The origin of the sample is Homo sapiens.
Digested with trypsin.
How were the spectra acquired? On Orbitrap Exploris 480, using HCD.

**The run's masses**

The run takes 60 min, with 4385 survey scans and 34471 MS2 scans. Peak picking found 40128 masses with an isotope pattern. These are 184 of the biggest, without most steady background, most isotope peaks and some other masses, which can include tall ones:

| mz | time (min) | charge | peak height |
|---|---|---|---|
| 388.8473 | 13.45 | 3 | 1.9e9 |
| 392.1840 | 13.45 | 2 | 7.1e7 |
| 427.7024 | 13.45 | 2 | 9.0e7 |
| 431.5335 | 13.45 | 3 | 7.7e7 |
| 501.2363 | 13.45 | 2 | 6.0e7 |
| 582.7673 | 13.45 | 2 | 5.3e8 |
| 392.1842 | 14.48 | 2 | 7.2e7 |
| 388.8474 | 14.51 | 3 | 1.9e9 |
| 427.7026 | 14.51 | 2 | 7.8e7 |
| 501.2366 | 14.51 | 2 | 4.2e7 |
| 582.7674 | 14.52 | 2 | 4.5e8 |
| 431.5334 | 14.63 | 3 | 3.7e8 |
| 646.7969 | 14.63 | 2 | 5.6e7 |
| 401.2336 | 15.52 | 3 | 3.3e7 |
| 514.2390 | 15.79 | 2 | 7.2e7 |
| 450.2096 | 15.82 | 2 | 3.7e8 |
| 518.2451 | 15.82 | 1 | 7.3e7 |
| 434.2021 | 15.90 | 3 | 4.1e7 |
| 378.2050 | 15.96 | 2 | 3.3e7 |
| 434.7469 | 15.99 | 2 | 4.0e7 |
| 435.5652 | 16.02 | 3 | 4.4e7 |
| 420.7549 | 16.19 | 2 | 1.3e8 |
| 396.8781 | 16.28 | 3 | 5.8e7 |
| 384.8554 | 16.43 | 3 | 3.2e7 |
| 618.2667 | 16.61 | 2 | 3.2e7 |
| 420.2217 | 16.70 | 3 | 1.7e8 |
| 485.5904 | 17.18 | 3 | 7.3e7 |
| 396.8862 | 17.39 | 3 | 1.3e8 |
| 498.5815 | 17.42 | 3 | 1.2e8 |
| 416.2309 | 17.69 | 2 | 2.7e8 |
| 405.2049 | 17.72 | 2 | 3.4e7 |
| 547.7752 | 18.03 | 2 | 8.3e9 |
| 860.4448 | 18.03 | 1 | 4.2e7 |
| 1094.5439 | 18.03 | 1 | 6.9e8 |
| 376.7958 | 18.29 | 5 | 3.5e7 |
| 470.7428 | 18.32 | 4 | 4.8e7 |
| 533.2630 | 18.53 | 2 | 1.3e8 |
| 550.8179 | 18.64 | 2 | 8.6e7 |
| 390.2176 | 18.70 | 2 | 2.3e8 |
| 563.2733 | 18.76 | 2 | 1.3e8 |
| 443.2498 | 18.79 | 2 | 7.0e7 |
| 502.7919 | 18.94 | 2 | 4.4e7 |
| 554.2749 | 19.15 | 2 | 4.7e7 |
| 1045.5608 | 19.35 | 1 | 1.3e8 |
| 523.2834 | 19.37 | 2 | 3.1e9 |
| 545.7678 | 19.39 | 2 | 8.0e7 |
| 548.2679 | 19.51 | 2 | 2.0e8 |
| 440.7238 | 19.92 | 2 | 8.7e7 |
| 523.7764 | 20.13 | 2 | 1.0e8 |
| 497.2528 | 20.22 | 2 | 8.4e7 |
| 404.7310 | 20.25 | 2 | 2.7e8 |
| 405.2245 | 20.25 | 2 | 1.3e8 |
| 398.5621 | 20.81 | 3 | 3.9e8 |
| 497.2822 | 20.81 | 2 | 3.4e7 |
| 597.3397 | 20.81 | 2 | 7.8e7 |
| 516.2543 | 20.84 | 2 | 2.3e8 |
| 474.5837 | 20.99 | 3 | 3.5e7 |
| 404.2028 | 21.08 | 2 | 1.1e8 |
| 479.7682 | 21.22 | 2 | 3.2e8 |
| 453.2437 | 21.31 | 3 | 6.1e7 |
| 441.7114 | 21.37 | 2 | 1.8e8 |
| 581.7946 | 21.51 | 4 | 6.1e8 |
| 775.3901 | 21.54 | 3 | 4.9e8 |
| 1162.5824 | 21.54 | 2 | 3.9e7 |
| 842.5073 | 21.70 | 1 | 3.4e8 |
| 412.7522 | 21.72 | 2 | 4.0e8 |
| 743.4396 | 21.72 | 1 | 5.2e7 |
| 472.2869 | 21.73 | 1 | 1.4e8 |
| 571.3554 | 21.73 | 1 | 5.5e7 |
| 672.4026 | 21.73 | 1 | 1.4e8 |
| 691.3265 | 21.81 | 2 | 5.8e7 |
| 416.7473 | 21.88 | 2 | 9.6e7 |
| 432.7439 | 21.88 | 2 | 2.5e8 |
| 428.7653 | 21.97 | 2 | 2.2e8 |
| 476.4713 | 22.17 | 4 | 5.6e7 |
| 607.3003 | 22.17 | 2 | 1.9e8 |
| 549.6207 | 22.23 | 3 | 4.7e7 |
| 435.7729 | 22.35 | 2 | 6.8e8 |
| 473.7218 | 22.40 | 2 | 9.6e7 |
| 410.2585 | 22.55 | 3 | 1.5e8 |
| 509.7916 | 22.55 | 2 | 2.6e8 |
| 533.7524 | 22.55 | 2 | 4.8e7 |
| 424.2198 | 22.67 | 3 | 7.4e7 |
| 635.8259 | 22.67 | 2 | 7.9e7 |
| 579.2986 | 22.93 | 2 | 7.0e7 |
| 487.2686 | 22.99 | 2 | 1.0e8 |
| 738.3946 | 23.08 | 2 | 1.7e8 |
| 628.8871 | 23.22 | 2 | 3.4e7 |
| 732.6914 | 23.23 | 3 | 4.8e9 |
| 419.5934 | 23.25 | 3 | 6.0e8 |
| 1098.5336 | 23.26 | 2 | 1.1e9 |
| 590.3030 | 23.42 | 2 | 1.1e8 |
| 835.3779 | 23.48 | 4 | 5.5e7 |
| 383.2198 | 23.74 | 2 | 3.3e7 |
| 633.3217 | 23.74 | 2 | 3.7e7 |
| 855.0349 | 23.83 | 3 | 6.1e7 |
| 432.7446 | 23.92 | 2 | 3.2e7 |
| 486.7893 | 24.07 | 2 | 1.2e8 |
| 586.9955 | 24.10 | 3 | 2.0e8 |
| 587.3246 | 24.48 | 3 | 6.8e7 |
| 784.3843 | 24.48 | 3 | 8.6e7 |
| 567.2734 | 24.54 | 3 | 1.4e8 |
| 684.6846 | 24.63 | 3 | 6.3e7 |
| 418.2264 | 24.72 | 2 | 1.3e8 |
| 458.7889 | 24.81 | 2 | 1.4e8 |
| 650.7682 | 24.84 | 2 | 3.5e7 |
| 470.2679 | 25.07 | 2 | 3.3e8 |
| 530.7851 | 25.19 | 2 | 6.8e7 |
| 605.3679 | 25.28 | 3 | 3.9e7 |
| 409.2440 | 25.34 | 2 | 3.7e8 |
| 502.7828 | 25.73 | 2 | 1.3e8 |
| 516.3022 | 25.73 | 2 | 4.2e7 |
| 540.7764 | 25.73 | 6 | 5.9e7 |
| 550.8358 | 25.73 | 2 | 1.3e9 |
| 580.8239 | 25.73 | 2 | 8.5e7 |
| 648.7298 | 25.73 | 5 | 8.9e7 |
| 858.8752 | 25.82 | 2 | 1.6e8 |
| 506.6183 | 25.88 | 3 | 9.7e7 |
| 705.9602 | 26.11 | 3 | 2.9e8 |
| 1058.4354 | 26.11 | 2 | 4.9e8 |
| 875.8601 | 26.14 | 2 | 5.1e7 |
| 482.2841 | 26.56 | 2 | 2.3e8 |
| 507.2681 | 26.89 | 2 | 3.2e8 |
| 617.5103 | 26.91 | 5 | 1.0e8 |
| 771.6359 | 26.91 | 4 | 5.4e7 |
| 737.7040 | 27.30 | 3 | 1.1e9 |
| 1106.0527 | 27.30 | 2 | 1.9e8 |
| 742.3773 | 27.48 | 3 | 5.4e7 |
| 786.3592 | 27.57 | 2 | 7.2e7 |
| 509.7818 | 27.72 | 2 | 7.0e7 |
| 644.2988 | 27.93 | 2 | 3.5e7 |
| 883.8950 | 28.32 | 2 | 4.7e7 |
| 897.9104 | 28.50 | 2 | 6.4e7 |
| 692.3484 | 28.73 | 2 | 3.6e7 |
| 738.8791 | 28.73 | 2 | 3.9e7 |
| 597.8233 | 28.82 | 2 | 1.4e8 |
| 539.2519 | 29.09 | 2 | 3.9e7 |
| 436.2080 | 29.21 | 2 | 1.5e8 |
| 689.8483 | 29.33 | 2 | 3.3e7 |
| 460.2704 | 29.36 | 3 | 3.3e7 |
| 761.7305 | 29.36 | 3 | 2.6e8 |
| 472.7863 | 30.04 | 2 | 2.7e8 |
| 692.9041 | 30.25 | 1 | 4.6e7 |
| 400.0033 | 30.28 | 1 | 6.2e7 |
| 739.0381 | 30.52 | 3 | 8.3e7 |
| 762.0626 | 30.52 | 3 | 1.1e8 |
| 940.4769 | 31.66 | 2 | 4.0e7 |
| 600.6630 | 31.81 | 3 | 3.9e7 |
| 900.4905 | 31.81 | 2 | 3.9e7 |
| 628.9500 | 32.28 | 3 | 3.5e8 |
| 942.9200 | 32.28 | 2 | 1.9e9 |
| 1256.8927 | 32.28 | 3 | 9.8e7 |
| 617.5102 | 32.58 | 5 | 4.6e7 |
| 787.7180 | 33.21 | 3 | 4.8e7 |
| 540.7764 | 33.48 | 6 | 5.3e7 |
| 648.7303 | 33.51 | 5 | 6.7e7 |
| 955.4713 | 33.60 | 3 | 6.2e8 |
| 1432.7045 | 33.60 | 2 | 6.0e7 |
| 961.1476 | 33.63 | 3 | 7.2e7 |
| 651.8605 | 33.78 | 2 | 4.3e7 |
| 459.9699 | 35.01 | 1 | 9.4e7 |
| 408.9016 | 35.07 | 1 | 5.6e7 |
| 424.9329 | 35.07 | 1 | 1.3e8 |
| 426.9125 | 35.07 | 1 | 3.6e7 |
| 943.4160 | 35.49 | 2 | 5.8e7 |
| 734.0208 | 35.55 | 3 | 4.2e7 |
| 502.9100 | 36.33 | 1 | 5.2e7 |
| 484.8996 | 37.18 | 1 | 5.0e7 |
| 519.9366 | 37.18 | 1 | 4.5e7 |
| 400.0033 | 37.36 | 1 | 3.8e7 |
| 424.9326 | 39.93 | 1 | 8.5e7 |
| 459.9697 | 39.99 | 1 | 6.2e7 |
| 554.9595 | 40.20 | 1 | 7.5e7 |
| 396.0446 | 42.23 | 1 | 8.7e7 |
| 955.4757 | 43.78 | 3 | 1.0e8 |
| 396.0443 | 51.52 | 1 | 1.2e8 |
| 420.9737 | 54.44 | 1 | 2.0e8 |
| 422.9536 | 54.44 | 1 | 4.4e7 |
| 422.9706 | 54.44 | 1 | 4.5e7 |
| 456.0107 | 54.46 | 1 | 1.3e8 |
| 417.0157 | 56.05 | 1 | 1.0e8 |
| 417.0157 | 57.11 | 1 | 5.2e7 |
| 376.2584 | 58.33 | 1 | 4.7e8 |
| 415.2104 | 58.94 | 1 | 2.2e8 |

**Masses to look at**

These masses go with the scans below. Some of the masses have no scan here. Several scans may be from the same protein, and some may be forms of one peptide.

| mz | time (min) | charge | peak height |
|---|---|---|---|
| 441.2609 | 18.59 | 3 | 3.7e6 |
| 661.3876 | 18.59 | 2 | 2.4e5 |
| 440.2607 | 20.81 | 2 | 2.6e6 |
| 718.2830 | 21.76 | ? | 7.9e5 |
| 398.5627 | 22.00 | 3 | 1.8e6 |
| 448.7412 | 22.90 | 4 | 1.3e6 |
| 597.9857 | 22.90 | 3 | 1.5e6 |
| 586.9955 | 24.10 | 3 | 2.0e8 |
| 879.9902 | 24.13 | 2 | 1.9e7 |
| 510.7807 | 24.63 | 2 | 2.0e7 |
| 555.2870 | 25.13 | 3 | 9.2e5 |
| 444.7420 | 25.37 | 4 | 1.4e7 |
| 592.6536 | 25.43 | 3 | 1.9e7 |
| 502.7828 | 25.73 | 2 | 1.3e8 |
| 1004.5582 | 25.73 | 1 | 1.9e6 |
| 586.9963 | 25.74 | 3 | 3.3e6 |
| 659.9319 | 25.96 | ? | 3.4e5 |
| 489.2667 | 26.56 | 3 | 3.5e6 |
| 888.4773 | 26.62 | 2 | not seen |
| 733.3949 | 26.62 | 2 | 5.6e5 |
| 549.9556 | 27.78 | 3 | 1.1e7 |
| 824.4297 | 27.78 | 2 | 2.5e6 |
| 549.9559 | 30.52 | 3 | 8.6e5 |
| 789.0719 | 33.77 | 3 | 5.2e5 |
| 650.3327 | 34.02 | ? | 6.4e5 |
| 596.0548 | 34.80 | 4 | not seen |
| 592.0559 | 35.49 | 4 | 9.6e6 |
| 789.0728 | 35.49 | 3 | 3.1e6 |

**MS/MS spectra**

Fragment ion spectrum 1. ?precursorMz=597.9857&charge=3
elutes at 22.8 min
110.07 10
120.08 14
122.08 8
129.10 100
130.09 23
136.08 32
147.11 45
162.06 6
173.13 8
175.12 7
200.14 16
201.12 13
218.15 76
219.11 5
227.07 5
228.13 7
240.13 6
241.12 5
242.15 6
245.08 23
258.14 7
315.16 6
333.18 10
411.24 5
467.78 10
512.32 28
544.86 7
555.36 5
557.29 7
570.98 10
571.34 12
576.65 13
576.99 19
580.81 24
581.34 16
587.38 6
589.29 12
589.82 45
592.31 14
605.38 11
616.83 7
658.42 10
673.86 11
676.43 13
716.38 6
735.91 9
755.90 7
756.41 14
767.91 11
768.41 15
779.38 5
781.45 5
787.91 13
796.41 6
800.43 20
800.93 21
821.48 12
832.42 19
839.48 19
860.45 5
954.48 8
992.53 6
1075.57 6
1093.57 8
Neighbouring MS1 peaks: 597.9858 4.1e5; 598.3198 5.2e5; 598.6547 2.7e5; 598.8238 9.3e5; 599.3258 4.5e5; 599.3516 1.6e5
Marked peaks:
imm F	120.08
y1-H2O	129.10
y1-NH3	130.09
y1	147.11
y2-H2O	200.14
y2-NH3	201.12
y2	218.15
b2-H2O	240.13
b2-NH3	241.12
b2	258.14
y3-H2O	315.16
y3	333.18
parent-CH4SO 3+	576.65
parent-CH4SO 3+ M+1	576.99
parent-NH3 3+	592.31
b10 2+	616.83
b11 2+	673.86
y13-CH4SO 2+	735.91
y13 2+	767.91
y13 2+ M+1	768.41
b13-NH3 2+	779.38
b13 2+	787.91
y14-CH4SO 2+	800.43
y14 2+	832.42
First choice: KENFRPISLM[+15.9949]NIDAK
Match confidence: secure, 99%
Source protein: LINE-1 retrotransposable element ORF2 protein (O00370)

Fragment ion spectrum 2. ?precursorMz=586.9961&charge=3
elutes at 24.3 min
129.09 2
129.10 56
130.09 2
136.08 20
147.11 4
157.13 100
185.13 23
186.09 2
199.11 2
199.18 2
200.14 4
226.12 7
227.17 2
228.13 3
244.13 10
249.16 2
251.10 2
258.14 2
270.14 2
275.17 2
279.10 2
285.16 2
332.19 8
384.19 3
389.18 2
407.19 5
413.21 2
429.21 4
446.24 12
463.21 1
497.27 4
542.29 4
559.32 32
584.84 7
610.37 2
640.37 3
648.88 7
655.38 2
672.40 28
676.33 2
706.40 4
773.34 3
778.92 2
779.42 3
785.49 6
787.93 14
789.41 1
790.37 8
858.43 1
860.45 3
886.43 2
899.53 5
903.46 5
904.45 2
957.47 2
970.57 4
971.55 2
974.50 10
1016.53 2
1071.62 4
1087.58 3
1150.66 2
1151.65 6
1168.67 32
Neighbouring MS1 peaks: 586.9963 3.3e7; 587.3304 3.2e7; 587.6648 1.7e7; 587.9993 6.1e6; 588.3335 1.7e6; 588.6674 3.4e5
Marked peaks:
y1-H2O	129.10
y1-NH3	130.09
imm Y	136.08
y1	147.11
a2	157.13
b2	185.13
AN internal	186.09
PT internal	199.11
II-CO internal	199.18
NI-CO internal	200.14
II internal	227.17
NI internal	228.13
DK internal	244.13
YD-CO internal	251.10
y2-NH3	258.14
PTA internal	270.14
y2	275.17
YD internal	279.10
LNG internal	285.16
y3	332.19
PTAN internal	384.19
YDK internal	407.19
LNGQ internal	413.21
y4-NH3	429.21
y4	446.24
b4	463.21
PTANI internal	497.27
y5-NH3	542.29
y5	559.32
y11 2+	584.84
y12-NH3 2+	640.37
y12 2+	648.88
y6-NH3	655.38
y6	672.40
y13 2+	706.40
y14-H2O 2+	778.92
y14-NH3 2+	779.42
y7	785.49
y14 2+	787.93
b7	789.41
b8	860.45
y8	899.53
b9-NH3	957.47
y9	970.57
b9	974.50
y10	1071.62
b10	1087.58
y11-H2O	1150.66
y11	1168.67
First choice: AIYDKPTANIILNGQK
Match confidence: secure, 99%
Source protein: LINE-1 retrotransposable element ORF2 protein (O00370)

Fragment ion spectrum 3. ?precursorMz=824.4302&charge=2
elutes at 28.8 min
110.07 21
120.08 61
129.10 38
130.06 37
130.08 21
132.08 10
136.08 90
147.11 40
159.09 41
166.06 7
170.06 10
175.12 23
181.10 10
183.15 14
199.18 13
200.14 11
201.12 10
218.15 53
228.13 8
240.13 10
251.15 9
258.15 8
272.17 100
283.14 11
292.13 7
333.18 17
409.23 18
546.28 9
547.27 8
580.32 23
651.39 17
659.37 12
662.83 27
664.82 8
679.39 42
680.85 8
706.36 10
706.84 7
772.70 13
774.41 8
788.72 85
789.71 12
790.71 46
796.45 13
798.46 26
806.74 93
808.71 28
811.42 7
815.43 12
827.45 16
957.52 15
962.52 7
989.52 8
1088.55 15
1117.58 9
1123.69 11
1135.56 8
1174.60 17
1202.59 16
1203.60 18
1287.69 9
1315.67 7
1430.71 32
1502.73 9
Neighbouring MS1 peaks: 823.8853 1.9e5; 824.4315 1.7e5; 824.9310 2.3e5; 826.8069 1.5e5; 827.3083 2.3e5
Against scan 1, the neutral mass is about 144.09 Da lighter. Shared peaks include that scan's y1, y2 and y3.
Marked peaks:
imm F	120.08
y1-H2O	129.10
y1-NH3	130.08
y1	147.11
y2-H2O	200.14
y2-NH3	201.12
y2	218.15
y3	333.18
b4	547.27
b12-H2O 2+	706.84
parent-H2O 2+	815.43
b8	957.52
b9	1088.55
a10	1174.60
b10	1202.59
b10 M+1	1203.60
a11	1287.69
b11	1315.67
b12	1430.71
First choice: ENFRPISLMNIDAK
Match confidence: secure, 99%
Source protein: LINE-1 retrotransposable element ORF2 protein (O00370)

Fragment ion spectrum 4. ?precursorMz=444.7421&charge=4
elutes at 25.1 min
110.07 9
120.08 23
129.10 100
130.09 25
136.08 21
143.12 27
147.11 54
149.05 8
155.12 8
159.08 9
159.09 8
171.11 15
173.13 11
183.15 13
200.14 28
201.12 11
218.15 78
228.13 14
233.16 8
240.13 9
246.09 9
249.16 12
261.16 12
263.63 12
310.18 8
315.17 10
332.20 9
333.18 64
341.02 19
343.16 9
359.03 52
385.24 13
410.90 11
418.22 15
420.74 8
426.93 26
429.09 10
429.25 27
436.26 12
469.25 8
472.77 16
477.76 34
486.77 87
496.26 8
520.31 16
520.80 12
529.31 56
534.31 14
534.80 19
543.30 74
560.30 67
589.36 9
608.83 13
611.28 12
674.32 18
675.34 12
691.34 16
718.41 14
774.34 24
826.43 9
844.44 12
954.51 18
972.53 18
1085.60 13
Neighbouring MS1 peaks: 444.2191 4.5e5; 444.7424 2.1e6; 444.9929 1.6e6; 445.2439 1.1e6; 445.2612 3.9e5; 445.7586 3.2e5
Relative to scan 1, the neutral mass is about 16.00 Da lighter. Recurring here: that scan's y1, y2 and y3. Shifted by that mass, divided by the ion's charge: scan 1's b10 2+ to 608.83.
Marked peaks:
imm F	120.08
y1-H2O	129.10
y1-NH3	130.09
y1	147.11
y2-H2O	200.14
y2-NH3	201.12
y2	218.15
NI internal	228.13
b2-H2O	240.13
MN internal	246.09
y3-H2O	315.17
y3	333.18
NID internal	343.16
NFR internal	418.22
b8-H2O 2+	477.76
b8 2+	486.77
b9-H2O 2+	534.31
b9 2+	543.30
y5	560.30
b10 2+	608.83
y6-NH3	674.32
y6	691.34
b8-H2O	954.51
b8	972.53
b9	1085.60
First choice: KENFRPISLMNIDAK
Match confidence: probable, 90%
Source protein: LINE-1 retrotransposable element ORF2 protein (O00370)

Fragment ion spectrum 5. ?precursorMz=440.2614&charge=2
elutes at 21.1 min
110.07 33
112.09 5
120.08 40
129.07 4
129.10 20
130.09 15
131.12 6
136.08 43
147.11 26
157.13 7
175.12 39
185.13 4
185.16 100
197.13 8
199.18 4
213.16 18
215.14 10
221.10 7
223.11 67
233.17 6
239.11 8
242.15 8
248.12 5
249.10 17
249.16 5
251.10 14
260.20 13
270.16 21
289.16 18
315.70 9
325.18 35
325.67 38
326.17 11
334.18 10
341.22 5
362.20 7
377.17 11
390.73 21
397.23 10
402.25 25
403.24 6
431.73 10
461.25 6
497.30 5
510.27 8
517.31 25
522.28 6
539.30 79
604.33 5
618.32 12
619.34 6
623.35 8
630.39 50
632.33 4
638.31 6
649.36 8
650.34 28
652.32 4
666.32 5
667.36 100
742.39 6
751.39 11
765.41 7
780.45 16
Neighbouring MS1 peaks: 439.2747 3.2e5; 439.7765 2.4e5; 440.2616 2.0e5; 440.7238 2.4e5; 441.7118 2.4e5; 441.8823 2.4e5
Marked peaks:
imm H	110.07
imm R-NH3	112.09
y1	175.12
a2	185.16
b2	213.16
IQ internal	242.15
y4 2+	270.16
y2	289.16
y5-NH3 2+	325.67
y5 2+	334.18
b3	341.22
y6 2+	390.73
y3	402.25
b4-NH3	461.25
y4-NH3	522.28
y4	539.30
y5-NH3	650.34
y5	667.36
y6	780.45
First choice: VIQHINR
Match confidence: secure, 99%
Source protein: LINE-1 retrotransposable element ORF2 protein (O00370)

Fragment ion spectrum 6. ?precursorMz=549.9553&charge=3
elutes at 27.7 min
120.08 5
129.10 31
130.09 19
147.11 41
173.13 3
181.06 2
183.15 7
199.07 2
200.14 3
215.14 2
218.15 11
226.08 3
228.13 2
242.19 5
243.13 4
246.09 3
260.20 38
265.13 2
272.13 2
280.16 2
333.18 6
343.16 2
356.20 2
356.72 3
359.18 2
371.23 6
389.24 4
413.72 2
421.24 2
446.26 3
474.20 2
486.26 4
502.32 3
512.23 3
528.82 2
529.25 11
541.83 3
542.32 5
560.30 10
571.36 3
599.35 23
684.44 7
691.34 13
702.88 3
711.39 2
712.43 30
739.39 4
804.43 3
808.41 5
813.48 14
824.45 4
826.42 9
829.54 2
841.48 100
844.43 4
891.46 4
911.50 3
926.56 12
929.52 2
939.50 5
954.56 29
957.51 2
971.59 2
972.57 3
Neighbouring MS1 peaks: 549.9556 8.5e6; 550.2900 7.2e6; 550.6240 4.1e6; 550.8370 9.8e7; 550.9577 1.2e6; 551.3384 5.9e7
The same neutral mass as scan 3, at another charge. Recurring here: scan 3's b8, y1, y2 and y3.
Marked peaks:
imm F	120.08
y1-H2O	129.10
y1-NH3	130.09
y1	147.11
y2-H2O	200.14
y2	218.15
b2-H2O	226.08
b4-H2O 2+	265.13
y3	333.18
NID internal	343.16
LMN internal	359.18
b7-H2O 2+	413.72
y4	446.26
MNID internal	474.20
b4-H2O	529.25
y5	560.30
y6	691.34
y12 2+	702.88
b6-H2O	739.39
y7	804.43
b7-H2O	826.42
b7	844.43
y8	891.46
a8	929.52
b8-H2O	939.50
b8	957.51
First choice: ENFRPISLMNIDAK
Match confidence: secure, 99%
Source protein: LINE-1 retrotransposable element ORF2 protein (O00370)

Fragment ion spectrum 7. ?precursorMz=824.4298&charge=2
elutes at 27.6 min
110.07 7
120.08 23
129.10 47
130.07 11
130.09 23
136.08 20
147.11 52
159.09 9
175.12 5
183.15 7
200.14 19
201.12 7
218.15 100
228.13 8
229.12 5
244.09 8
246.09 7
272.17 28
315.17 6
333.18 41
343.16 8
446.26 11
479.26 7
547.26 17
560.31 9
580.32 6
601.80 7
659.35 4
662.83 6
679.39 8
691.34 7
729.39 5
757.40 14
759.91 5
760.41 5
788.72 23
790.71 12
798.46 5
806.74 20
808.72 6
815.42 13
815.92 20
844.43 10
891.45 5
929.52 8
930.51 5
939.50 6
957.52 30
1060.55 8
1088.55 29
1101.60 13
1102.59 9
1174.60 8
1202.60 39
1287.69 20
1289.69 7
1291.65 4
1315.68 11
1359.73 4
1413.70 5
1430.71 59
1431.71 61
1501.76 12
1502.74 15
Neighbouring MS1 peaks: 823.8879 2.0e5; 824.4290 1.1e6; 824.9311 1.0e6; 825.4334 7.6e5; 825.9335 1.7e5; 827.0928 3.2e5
Same precursor as scan 3. Shared peaks include scan 3's b8, b9, b10, b11, b12, y1, y2 and y3.
Marked peaks:
imm F	120.08
y1-H2O	129.10
y1-NH3	130.09
y1	147.11
y2-H2O	200.14
y2-NH3	201.12
y2	218.15
NI internal	228.13
ID internal	229.12
b2	244.09
MN internal	246.09
y3-H2O	315.17
y3	333.18
NID internal	343.16
y4	446.26
b8 2+	479.26
b4	547.26
y5	560.31
b10 2+	601.80
y6	691.34
b6	757.40
y13 2+	759.91
y13 2+ M+1	760.41
parent-H2O 2+	815.42
parent-NH3 2+	815.92
b7	844.43
y8	891.45
a8	929.52
b8-H2O	939.50
b8	957.52
a9	1060.55
b9	1088.55
y10	1101.60
a10	1174.60
b10	1202.60
b11	1315.68
b12-NH3	1413.70
b12	1430.71
b12 M+1	1431.71
b13	1501.76
First choice: ENFRPISLMNIDAK
Match confidence: secure, 99%
Source protein: LINE-1 retrotransposable element ORF2 protein (O00370)

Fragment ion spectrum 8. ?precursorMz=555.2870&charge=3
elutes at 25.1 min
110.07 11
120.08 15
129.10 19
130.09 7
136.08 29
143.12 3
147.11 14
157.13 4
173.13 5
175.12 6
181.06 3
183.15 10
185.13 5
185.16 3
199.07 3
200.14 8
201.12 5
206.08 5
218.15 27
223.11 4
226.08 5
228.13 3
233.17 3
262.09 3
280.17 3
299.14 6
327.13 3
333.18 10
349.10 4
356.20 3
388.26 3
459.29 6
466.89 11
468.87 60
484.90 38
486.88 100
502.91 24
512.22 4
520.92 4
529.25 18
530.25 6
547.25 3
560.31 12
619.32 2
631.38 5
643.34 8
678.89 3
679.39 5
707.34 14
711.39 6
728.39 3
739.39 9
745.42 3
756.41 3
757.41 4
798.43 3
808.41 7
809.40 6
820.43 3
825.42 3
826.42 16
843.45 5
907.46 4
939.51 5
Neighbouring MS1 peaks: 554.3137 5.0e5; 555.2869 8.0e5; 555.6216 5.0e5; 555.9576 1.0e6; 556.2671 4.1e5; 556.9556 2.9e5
Compared with scan 3, the neutral mass is about 15.99 Da heavier. Shared peaks include that scan's b4, y1, y2 and y3.
Marked peaks:
imm F	120.08
y1-H2O	129.10
y1-NH3	130.09
y1	147.11
y2-H2O	200.14
y2-NH3	201.12
y2	218.15
b2-H2O	226.08
y3	333.18
b4-H2O	529.25
b4-NH3	530.25
b4	547.25
y5	560.31
y6-CH4SO	643.34
y6	707.34
b6-H2O	739.39
b6	757.41
y7	820.43
b7-H2O	826.42
y8	907.46
b8-H2O	939.51
First choice: ENFRPISLM[+15.9949]NIDAK
Match confidence: secure, 99%
Source protein: LINE-1 retrotransposable element ORF2 protein (O00370)

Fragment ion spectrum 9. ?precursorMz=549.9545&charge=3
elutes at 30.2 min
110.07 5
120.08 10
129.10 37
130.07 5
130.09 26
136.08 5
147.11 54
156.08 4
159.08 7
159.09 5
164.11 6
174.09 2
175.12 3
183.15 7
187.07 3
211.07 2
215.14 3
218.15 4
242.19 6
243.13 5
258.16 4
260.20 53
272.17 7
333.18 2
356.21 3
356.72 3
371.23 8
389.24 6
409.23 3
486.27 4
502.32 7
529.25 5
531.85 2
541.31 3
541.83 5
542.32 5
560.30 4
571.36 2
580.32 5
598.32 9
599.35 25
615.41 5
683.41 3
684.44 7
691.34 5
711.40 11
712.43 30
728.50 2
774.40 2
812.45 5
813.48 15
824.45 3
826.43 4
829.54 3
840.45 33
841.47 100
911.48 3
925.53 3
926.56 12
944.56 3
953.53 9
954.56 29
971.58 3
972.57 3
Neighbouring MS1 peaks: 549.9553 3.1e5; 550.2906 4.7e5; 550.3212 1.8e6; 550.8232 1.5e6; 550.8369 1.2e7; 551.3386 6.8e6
Same precursor as scan 6, but 3 min later. The peaks in common include scan 6's y1, y2, y3, y5 and y6.
Marked peaks:
imm F	120.08
y1-H2O	129.10
y1-NH3	130.09
y1	147.11
y2	218.15
y3	333.18
b4-H2O	529.25
y5	560.30
y6	691.34
b7-H2O	826.43
First choice: ENFRPISLMNIDAK
Match confidence: probable, 90%
Source protein: LINE-1 retrotransposable element ORF2 protein (O00370)

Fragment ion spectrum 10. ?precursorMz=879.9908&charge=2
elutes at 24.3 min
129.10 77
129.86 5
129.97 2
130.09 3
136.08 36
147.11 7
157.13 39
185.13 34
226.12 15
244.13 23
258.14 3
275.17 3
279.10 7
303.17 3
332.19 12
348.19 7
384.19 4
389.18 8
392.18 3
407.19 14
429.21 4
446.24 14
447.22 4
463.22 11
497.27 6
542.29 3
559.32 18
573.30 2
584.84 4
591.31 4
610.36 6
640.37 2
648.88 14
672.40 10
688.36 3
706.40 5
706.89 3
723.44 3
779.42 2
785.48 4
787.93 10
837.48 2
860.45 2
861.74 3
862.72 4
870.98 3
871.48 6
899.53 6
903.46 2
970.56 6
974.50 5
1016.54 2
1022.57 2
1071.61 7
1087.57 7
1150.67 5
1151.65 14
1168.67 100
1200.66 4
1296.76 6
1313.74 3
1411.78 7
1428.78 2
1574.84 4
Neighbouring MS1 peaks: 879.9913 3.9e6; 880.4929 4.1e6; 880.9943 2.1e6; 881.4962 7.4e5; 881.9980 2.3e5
The same neutral mass as scan 2, at another charge and at about the same time. The peaks in common include scan 2's y8, y9, y10, y11, y11 2+, y12 2+, y13 2+ and y14 2+.
Marked peaks:
y1-H2O	129.10
y1-NH3	130.09
imm Y	136.08
y1	147.11
a2	157.13
b2	185.13
DK internal	244.13
y2-NH3	258.14
y2	275.17
YD internal	279.10
y3	332.19
b3	348.19
PTAN internal	384.19
IYD internal	392.18
YDK internal	407.19
y4-NH3	429.21
y4	446.24
b4	463.22
PTANI internal	497.27
y5-NH3	542.29
y5	559.32
b5-H2O	573.30
y11 2+	584.84
b5	591.31
PTANII internal	610.36
y12-NH3 2+	640.37
y12 2+	648.88
y6	672.40
b6	688.36
y13 2+	706.40
y14-NH3 2+	779.42
y7	785.48
y14 2+	787.93
b8	860.45
parent-H2O 2+	870.98
parent-NH3 2+	871.48
y8	899.53
y9	970.56
b9	974.50
y10	1071.61
b10	1087.57
y11-H2O	1150.67
y11-NH3	1151.65
y11	1168.67
b11	1200.66
y12	1296.76
b12	1313.74
y13	1411.78
y14	1574.84
First choice: AIYDKPTANIILNGQK
Match confidence: secure, 99%
Source protein: LINE-1 retrotransposable element ORF2 protein (O00370)

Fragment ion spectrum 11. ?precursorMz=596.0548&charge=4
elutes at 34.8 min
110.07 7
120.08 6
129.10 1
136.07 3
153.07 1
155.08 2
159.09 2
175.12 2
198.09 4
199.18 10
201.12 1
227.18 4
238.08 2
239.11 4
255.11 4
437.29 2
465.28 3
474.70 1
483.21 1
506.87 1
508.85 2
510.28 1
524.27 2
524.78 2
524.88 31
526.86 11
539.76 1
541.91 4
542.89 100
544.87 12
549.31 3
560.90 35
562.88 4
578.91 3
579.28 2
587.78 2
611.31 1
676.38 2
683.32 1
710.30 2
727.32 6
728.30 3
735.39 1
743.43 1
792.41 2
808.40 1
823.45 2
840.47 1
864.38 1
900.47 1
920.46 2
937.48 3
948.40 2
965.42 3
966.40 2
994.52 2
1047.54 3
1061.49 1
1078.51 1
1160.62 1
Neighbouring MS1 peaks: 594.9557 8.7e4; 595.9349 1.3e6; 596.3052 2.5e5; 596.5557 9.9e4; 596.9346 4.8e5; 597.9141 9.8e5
Marked peaks:
imm H	110.07
imm F	120.08
imm W	159.09
y1	175.12
a2	199.18
b2	227.18
b9 2+	524.27
y4	549.31
y5	735.39
y6	792.41
b8	900.47
b9	1047.54
b10	1160.62
First choice: LIHHDQVGFIPGM[+15.9949]QGWFNIR
Match confidence: favoured, 80%
Close rivals: LIHHDQVGFIP[+15.9949]GMQGWFNIR, outside chance, 5%
The site of the modification is ambiguous.
Source protein: LINE-1 retrotransposable element ORF2 protein (O00370)

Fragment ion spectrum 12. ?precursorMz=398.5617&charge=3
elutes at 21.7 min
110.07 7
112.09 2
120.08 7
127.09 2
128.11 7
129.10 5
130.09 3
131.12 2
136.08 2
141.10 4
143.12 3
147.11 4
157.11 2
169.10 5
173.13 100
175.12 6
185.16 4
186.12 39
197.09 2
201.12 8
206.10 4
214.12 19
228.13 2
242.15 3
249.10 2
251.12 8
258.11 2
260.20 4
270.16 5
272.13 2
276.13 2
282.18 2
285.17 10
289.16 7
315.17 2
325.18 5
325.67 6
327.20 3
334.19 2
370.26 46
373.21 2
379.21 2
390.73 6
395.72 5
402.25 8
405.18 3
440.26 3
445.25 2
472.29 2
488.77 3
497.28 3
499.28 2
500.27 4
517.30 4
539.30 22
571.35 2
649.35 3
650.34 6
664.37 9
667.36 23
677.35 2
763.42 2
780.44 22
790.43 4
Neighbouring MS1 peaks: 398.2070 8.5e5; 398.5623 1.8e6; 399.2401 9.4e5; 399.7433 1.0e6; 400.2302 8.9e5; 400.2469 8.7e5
Compared with scan 5, the neutral mass is about 314.16 Da heavier. Recurring here: that scan's y2, y3, y4, y4 2+, y5, y5 2+, y6 and y6 2+.
Marked peaks:
imm H	110.07
imm R-NH3	112.09
y1-H2O	157.11
a2	173.13
y1	175.12
NV-CO internal	186.12
b2	201.12
NV internal	214.12
IN internal	228.13
IQ internal	242.15
y4 2+	270.16
y2-NH3	272.13
y2	289.16
b3	315.17
y5-NH3 2+	325.67
INV internal	327.20
y5 2+	334.19
IQH internal	379.21
y6 2+	390.73
y3	402.25
y7 2+	440.26
y8-NH3 2+	488.77
y8 2+	497.28
y4	539.30
y5-NH3	650.34
y5	667.36
y6-NH3	763.42
y6	780.44
First choice: SINVIQHINR
Match confidence: secure, 99%
Source protein: LINE-1 retrotransposable element ORF2 protein (O00370)

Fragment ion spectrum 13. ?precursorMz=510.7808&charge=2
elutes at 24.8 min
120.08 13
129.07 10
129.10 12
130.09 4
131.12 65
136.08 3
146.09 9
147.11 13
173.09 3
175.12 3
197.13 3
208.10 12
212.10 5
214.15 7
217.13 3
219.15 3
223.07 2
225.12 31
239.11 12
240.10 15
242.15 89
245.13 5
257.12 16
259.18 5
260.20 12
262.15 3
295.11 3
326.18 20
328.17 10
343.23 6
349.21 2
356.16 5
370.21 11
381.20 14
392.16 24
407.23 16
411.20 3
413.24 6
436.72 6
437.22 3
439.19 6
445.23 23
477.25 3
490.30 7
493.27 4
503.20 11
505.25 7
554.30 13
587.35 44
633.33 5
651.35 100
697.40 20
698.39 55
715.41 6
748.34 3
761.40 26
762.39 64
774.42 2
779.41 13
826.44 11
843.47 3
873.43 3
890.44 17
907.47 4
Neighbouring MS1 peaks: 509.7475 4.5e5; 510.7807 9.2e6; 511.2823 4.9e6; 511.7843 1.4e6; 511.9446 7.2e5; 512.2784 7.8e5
Marked peaks:
imm F	120.08
y1-H2O	129.10
y1-NH3	130.09
y1	147.11
a2	214.15
PF-CO internal	217.13
b2-NH3	225.12
b2	242.15
PF internal	245.13
QQ internal	257.12
y2	260.20
FM[+15.9949] internal	295.11
y5 2+	326.18
y3-CH4SO	343.23
b3	370.21
PFM[+15.9949] internal	392.16
y3	407.23
y4-CH4SO	490.30
PFM[+15.9949]L internal	505.25
y4	554.30
y5-CH4SO	587.35
y5	651.35
y6-CH4SO	715.41
y6-NH3	762.39
y6	779.41
y7-CH4SO	843.47
y7-NH3	890.44
y7	907.47
First choice: IQQPFM[+15.9949]LK
Match confidence: secure, 99%
Source protein: LINE-1 retrotransposable element ORF2 protein (O00370)

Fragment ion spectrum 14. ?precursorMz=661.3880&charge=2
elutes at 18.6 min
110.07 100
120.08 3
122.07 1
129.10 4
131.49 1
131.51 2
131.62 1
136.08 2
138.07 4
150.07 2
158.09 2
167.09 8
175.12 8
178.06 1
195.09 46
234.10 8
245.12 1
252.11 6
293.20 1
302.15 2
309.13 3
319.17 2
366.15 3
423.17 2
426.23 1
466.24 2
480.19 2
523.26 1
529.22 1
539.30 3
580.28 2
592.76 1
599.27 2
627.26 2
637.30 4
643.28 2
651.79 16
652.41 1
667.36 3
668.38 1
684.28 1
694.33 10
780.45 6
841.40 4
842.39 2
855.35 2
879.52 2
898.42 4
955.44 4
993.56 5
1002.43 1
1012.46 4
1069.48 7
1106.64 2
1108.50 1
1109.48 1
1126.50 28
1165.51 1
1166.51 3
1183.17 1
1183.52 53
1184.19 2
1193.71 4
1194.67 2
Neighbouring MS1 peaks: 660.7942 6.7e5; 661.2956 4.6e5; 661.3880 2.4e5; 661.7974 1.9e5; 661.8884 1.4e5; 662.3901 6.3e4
Compared with scan 12, the neutral mass is about 128.10 Da heavier. The peaks in common include scan 12's y1, y4, y5 and y6.
Marked peaks:
imm H	110.07
y1-NH3	158.09
y1	175.12
b4-NH3	426.23
y4	539.30
y5	667.36
y6	780.45
y7	879.52
y8	993.56
y9	1106.64
First choice: KSINVIQHINR
Match confidence: secure, 99%
Source protein: LINE-1 retrotransposable element ORF2 protein (O00370)
Probable second peptide in the scan: HGGGGGGFGGGGFGSR, 2+, precursor 660.79. Ions: b2 195.09, b3 252.11, b4 309.13, y3 319.17, b5 366.15, b6 423.17, y4 466.24, b7 480.19, y5 523.26, y6 580.28, b8 627.26, y7 637.30, b9 684.28, y8 694.33, b12 855.35, y10 898.42, y11 955.44, y12 1012.46, y13 1069.48, y14 1126.50, y15 1183.52

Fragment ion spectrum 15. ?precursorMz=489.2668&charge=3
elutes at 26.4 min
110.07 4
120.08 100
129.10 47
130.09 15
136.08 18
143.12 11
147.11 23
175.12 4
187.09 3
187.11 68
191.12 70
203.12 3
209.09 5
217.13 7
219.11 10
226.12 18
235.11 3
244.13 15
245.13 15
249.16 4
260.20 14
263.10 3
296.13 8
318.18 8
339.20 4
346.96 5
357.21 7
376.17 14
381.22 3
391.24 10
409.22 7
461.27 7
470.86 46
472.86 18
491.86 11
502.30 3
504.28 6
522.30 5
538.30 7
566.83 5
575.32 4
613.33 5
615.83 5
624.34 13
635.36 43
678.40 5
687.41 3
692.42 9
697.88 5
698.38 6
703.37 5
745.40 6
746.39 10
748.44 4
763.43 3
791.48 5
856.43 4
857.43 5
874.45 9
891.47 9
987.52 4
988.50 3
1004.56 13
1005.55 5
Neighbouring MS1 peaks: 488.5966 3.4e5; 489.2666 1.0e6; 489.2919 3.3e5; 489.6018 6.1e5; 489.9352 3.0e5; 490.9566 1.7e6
Marked peaks:
imm F	120.08
y1-H2O	129.10
y1-NH3	130.09
y1	147.11
a2	191.12
PF-CO internal	217.13
b2	219.11
QP internal	226.12
FD-CO internal	235.11
DK internal	244.13
PF internal	245.13
y2	260.20
FD internal	263.10
y5 2+	318.18
DKI internal	357.21
PFM internal	376.17
FDKI internal	504.28
y4	538.30
y9 2+	566.83
b5	575.32
y10-NH3 2+	615.83
y10 2+	624.34
y5	635.36
y11 2+	697.88
y11 2+ M+1	698.38
b6	703.37
y6-NH3	746.39
y7-NH3	874.45
y7	891.47
y8-NH3	987.52
y8	1004.56
First choice: AFDKIQQPFMLK
Match confidence: secure, 99%
Source protein: LINE-1 retrotransposable element ORF2 protein (O00370)

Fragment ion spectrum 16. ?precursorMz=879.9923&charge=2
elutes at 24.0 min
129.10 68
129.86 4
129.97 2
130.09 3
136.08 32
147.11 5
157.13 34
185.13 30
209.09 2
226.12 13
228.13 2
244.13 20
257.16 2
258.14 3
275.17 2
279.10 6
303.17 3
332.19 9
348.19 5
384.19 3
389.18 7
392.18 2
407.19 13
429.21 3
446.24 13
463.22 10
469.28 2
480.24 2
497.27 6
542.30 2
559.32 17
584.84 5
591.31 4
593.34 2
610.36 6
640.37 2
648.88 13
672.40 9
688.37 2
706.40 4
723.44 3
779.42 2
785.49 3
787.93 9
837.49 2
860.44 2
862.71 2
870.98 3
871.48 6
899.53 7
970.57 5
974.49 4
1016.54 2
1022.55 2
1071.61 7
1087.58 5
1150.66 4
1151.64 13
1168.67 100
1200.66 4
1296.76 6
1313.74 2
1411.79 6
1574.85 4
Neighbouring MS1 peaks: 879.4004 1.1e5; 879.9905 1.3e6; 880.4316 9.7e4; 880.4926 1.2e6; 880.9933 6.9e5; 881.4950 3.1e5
The same precursor as scan 10 and at about the same time. Recurring here: scan 10's y11, y11 2+, y12, y12 2+, y13, y13 2+, y14 and y14 2+.
Marked peaks:
y1-H2O	129.10
y1-NH3	130.09
imm Y	136.08
y1	147.11
a2	157.13
b2	185.13
NI internal	228.13
DK internal	244.13
y2-H2O	257.16
y2-NH3	258.14
y2	275.17
YD internal	279.10
y3	332.19
b3	348.19
PTAN internal	384.19
IYD internal	392.18
YDK internal	407.19
y4-NH3	429.21
y4	446.24
b4	463.22
PTANI internal	497.27
y5-NH3	542.30
y5	559.32
y11 2+	584.84
b5	591.31
PTANII internal	610.36
y12-NH3 2+	640.37
y12 2+	648.88
y6	672.40
b6	688.37
y13 2+	706.40
y14-NH3 2+	779.42
y7	785.49
y14 2+	787.93
b8	860.44
parent-H2O 2+	870.98
parent-NH3 2+	871.48
y8	899.53
y9	970.57
b9	974.49
y10	1071.61
b10	1087.58
y11-H2O	1150.66
y11-NH3	1151.64
y11	1168.67
b11	1200.66
y12	1296.76
b12	1313.74
y13	1411.79
y14	1574.85
First choice: AIYDKPTANIILNGQK
Match confidence: secure, 99%
Source protein: LINE-1 retrotransposable element ORF2 protein (O00370)

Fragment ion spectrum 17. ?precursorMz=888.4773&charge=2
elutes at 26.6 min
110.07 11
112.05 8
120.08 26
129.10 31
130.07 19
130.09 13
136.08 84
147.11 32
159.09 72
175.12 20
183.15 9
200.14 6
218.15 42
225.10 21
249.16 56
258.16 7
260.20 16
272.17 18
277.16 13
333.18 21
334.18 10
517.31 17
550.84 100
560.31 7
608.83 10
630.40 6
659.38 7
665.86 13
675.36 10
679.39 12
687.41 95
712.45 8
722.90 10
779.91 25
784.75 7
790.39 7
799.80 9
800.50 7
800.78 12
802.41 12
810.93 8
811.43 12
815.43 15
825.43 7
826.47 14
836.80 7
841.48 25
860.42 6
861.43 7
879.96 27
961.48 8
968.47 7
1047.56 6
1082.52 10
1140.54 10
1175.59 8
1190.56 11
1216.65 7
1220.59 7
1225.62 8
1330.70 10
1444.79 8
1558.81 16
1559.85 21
Same neutral mass as scan 4, in a different charge state. Recurring here: that scan's b10 2+, y1, y2, y3 and y5.
Marked peaks:
imm F	120.08
y1-H2O	129.10
y1-NH3	130.09
y1	147.11
y2-H2O	200.14
y2	218.15
y3	333.18
y5	560.31
b10 2+	608.83
b11 2+	665.86
b5	675.36
b13 2+	779.91
b14 2+	815.43
parent-NH3 2+	879.96
b10	1216.65
b11	1330.70
b13	1558.81
First choice: KENFRPISLMNIDAK
Match confidence: probable, 90%
Source protein: LINE-1 retrotransposable element ORF2 protein (O00370)

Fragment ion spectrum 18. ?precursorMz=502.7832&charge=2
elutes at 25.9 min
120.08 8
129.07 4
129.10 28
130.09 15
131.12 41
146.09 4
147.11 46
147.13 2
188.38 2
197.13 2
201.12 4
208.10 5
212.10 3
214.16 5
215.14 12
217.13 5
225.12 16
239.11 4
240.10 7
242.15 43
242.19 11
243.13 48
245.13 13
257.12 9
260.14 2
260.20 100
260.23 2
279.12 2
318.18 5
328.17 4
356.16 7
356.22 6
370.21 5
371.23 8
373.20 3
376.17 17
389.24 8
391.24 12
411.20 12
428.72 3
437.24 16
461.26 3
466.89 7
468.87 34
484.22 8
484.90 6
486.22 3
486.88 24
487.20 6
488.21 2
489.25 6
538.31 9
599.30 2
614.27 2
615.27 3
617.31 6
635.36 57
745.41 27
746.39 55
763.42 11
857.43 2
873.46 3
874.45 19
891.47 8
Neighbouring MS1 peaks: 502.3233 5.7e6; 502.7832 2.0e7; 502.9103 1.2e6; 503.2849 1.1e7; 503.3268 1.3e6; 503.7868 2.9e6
Compared with scan 13, the neutral mass is about 16.00 Da lighter. Shared peaks include that scan's b2, b3, y1 and y2. Shifted by that mass, divided by the ion's charge: that scan's y3 to 391.24, y4 to 538.31, y5 to 635.36, y5 2+ to 318.18, y6 to 763.42.
Marked peaks:
imm F	120.08
y1-H2O	129.10
y1-NH3	130.09
y1	147.11
a2	214.16
PF-CO internal	217.13
b2-NH3	225.12
b2	242.15
y2-H2O	242.19
PF internal	245.13
QQ internal	257.12
y2	260.20
FM internal	279.12
y5 2+	318.18
b3	370.21
PFM internal	376.17
y3	391.24
PFML internal	489.25
y4	538.31
y5	635.36
y6-NH3	746.39
y6	763.42
y7-NH3	874.45
First choice: IQQPFMLK
Match confidence: secure, 99%
Source protein: LINE-1 retrotransposable element ORF2 protein (O00370)

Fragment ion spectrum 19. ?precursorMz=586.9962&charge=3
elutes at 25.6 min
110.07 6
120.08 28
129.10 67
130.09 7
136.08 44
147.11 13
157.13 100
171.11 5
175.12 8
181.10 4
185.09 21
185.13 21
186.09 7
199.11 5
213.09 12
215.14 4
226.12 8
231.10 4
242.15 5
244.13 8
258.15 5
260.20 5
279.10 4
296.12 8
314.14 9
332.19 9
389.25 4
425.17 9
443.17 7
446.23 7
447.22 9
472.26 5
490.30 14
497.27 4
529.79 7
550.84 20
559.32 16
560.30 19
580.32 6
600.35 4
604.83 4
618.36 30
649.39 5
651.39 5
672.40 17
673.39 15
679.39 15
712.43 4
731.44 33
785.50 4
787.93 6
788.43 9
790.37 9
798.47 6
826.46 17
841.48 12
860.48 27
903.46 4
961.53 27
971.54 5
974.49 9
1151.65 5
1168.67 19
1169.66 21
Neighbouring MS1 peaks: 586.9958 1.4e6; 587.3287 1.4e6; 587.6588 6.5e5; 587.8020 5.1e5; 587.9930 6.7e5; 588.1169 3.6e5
Same neutral mass as scan 10, at another charge. Recurring here: scan 10's y1, y3, y4, y5, y6, y7, y11 and y14 2+.
Marked peaks:
y1-H2O	129.10
y1-NH3	130.09
imm Y	136.08
y1	147.11
a2	157.13
b2	185.13
y2-NH3	258.15
y3	332.19
y4	446.23
PTANI internal	497.27
y5	559.32
y6	672.40
y7	785.50
y14 2+	787.93
y14 2+ M+1	788.43
b9	974.49
y11-NH3	1151.65
y11	1168.67
y11 M+1	1169.66
First choice: AIYDKPTANIILNGQK
Match confidence: secure, 99%
Source protein: LINE-1 retrotransposable element ORF2 protein (O00370)

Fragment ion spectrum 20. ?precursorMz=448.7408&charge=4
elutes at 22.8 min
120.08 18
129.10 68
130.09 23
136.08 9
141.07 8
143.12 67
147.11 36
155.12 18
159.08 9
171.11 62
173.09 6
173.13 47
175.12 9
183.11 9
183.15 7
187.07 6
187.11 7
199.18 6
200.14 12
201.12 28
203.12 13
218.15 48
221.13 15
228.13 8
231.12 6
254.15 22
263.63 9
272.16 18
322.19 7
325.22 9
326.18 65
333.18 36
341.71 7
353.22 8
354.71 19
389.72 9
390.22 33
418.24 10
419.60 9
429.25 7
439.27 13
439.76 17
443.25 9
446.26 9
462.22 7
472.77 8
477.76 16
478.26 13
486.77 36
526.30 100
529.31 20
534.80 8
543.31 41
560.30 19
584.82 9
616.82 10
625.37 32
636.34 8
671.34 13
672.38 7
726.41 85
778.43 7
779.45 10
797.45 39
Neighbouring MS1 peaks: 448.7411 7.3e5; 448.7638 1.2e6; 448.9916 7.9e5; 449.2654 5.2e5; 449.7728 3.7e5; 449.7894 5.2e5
Same neutral mass as scan 1, in a different charge state and at about the same time. Shared peaks include that scan's b10 2+, y1, y2 and y3.
Marked peaks:
imm F	120.08
y1-H2O	129.10
y1-NH3	130.09
y1	147.11
y2-H2O	200.14
y2-NH3	201.12
y2	218.15
y3	333.18
b7 2+	443.25
y4	446.26
b8-H2O 2+	477.76
b8-NH3 2+	478.26
b8 2+	486.77
b9 2+	543.31
y5	560.30
b10 2+	616.82
First choice: KENFRPISLM[+15.9949]NIDAK
Match confidence: secure, 99%
Source protein: LINE-1 retrotransposable element ORF2 protein (O00370)

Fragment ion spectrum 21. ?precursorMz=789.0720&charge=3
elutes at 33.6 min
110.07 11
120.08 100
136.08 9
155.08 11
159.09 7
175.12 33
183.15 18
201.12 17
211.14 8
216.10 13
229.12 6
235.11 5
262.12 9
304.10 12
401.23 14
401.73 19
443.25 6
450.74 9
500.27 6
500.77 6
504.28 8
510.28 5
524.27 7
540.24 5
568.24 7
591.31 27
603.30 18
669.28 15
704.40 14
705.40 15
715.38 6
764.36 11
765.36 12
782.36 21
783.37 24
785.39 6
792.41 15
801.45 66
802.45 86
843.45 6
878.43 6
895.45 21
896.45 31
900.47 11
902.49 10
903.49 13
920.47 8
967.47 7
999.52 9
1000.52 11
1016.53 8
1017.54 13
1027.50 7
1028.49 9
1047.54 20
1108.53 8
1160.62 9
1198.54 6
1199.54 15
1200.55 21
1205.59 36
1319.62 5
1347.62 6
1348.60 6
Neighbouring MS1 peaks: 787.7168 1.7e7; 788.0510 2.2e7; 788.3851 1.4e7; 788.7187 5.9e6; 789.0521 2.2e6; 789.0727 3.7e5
Marked peaks:
imm H	110.07
imm F	120.08
imm W	159.09
y1	175.12
b8 2+	450.74
b9 2+	524.27
y10 2+	603.30
y6	792.41
b7	843.45
b8	900.47
y7	920.47
b9	1047.54
y9	1108.53
b10	1160.62
y10	1205.59
First choice: LIHHDQVGFIPGMQGWFNIR
Match confidence: probable, 90%
Source protein: LINE-1 retrotransposable element ORF2 protein (O00370)

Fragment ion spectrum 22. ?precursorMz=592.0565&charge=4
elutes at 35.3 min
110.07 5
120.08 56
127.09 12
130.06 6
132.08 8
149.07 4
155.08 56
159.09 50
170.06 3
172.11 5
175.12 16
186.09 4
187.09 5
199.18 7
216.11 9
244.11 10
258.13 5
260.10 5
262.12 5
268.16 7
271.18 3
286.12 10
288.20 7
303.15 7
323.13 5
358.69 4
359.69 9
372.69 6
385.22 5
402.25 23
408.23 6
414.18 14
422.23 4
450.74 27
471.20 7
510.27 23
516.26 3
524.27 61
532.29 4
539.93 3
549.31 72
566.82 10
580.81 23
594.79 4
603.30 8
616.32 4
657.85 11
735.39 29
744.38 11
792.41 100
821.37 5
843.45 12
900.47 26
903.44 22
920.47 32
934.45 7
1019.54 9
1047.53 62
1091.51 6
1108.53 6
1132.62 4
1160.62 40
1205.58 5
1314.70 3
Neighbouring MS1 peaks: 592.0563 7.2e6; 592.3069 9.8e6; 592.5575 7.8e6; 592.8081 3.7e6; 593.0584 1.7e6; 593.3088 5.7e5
The same neutral mass as scan 21, at another charge, but 2 min later. Shared peaks include scan 21's b9 2+, b10, y1, y6, y7, y9, y10 and y10 2+.
Marked peaks:
imm H	110.07
imm F	120.08
PG-CO internal	127.09
PG internal	155.08
imm W	159.09
y1	175.12
QG internal	186.09
a2	199.18
GW-CO internal	216.11
GW internal	244.11
MQ internal	260.10
FN internal	262.12
IPG internal	268.16
y2-NH3	271.18
PGM internal	286.12
y2	288.20
y5-NH3 2+	359.69
b6 2+	372.69
y3-NH3	385.22
y3	402.25
PGMQ internal	414.18
b7 2+	422.23
b8 2+	450.74
PGMQG internal	471.20
b9 2+	524.27
y4-NH3	532.29
y4	549.31
b10 2+	580.81
y10 2+	603.30
b5	616.32
b12 2+	657.85
y5	735.39
b6	744.38
y6	792.41
b7	843.45
b8	900.47
y7-NH3	903.44
y7	920.47
a9	1019.54
b9	1047.53
y9-NH3	1091.51
y9	1108.53
a10	1132.62
b10	1160.62
y10	1205.58
b12	1314.70
First choice: LIHHDQVGFIPGMQGWFNIR
Match confidence: secure, 99%
Source protein: LINE-1 retrotransposable element ORF2 protein (O00370)

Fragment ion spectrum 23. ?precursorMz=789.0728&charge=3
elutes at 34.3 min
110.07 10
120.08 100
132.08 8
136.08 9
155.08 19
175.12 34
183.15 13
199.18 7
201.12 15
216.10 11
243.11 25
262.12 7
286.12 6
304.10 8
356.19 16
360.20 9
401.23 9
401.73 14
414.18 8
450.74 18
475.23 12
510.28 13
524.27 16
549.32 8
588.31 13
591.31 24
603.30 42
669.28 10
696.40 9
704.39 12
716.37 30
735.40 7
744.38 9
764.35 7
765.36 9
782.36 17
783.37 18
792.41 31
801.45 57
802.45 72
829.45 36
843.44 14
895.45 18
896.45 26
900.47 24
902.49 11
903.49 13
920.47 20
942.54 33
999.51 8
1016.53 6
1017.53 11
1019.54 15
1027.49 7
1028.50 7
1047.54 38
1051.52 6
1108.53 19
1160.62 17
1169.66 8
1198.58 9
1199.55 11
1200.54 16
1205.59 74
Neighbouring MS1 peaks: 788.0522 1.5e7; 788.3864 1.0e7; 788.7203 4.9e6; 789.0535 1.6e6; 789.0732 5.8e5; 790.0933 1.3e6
The same neutral mass as scan 22, at another charge. Shared peaks include that scan's y1, y4, y5, y6, y7, y9, y10 and y10 2+.
Marked peaks:
imm H	110.07
imm F	120.08
PG internal	155.08
y1	175.12
a2	199.18
FN internal	262.12
PGM internal	286.12
PGMQ internal	414.18
b8 2+	450.74
b9 2+	524.27
y4	549.32
y10 2+	603.30
y5	735.40
b6	744.38
y6	792.41
b7	843.44
b8	900.47
y7	920.47
a9	1019.54
b9	1047.54
y8	1051.52
y9	1108.53
b10	1160.62
y10	1205.59
First choice: LIHHDQVGFIPGMQGWFNIR
Match confidence: secure, 99%
Source protein: LINE-1 retrotransposable element ORF2 protein (O00370)
Probable second peptide in the scan: NQILNLTTDNANILLQIDNAR, 3+, precursor 789.76. Ions: b2 243.11, b3 356.19, y3 360.20, y4 475.23, y5 588.31, b6 696.40, y6 716.37, y7 829.45, y8 942.54, y10 1169.66

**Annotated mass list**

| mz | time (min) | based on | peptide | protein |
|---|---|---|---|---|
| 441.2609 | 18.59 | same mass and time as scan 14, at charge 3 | KSINVIQHINR | LINE-1 retrotransposable element ORF2 protein (O00370) |
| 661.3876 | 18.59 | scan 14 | KSINVIQHINR | LINE-1 retrotransposable element ORF2 protein (O00370) |
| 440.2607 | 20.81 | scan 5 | VIQHINR | LINE-1 retrotransposable element ORF2 protein (O00370) |
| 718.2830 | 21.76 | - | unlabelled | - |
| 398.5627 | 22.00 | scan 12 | SINVIQHINR | LINE-1 retrotransposable element ORF2 protein (O00370) |
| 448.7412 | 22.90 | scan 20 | KENFRPISLM[+15.9949]NIDAK | LINE-1 retrotransposable element ORF2 protein (O00370) |
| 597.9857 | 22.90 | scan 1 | KENFRPISLM[+15.9949]NIDAK | LINE-1 retrotransposable element ORF2 protein (O00370) |
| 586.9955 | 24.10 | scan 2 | AIYDKPTANIILNGQK | LINE-1 retrotransposable element ORF2 protein (O00370) |
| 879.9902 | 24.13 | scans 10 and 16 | AIYDKPTANIILNGQK | LINE-1 retrotransposable element ORF2 protein (O00370) |
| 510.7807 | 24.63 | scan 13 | IQQPFM[+15.9949]LK | LINE-1 retrotransposable element ORF2 protein (O00370) |
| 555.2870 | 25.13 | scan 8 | ENFRPISLM[+15.9949]NIDAK | LINE-1 retrotransposable element ORF2 protein (O00370) |
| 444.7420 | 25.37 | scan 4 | KENFRPISLMNIDAK | LINE-1 retrotransposable element ORF2 protein (O00370) |
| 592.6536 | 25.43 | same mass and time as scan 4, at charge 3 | KENFRPISLMNIDAK | LINE-1 retrotransposable element ORF2 protein (O00370) |
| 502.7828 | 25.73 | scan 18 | IQQPFMLK | LINE-1 retrotransposable element ORF2 protein (O00370) |
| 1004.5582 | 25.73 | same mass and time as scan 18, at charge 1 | IQQPFMLK | LINE-1 retrotransposable element ORF2 protein (O00370) |
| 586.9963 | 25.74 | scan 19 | AIYDKPTANIILNGQK | LINE-1 retrotransposable element ORF2 protein (O00370) |
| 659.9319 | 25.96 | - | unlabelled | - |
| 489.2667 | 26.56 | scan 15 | AFDKIQQPFMLK | LINE-1 retrotransposable element ORF2 protein (O00370) |
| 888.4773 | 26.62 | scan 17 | KENFRPISLMNIDAK | LINE-1 retrotransposable element ORF2 protein (O00370) |
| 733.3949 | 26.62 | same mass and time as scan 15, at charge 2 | AFDKIQQPFMLK | LINE-1 retrotransposable element ORF2 protein (O00370) |
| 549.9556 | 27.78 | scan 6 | ENFRPISLMNIDAK | LINE-1 retrotransposable element ORF2 protein (O00370) |
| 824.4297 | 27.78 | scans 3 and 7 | ENFRPISLMNIDAK | LINE-1 retrotransposable element ORF2 protein (O00370) |
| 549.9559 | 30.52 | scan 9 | ENFRPISLMNIDAK | LINE-1 retrotransposable element ORF2 protein (O00370) |
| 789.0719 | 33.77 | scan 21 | LIHHDQVGFIPGMQGWFNIR | LINE-1 retrotransposable element ORF2 protein (O00370) |
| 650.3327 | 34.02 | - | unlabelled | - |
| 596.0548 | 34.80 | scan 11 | LIHHDQVGFIPGM[+15.9949]QGWFNIR (site uncertain) | LINE-1 retrotransposable element ORF2 protein (O00370) |
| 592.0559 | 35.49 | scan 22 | LIHHDQVGFIPGMQGWFNIR | LINE-1 retrotransposable element ORF2 protein (O00370) |
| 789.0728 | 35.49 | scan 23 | LIHHDQVGFIPGMQGWFNIR | LINE-1 retrotransposable element ORF2 protein (O00370) |

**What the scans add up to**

- Scans 1, 2, 3, 4, 5, 6, 7, 8, 9, 10, 11, 12, 13, 14, 15, 16, 17, 18, 19, 20, 21, 22 and 23: 9 peptides of LINE-1 retrotransposable element ORF2 protein (O00370). These scans cover residues 527-541, 558-588, 604-615 and 632-647 of its 1275 residues.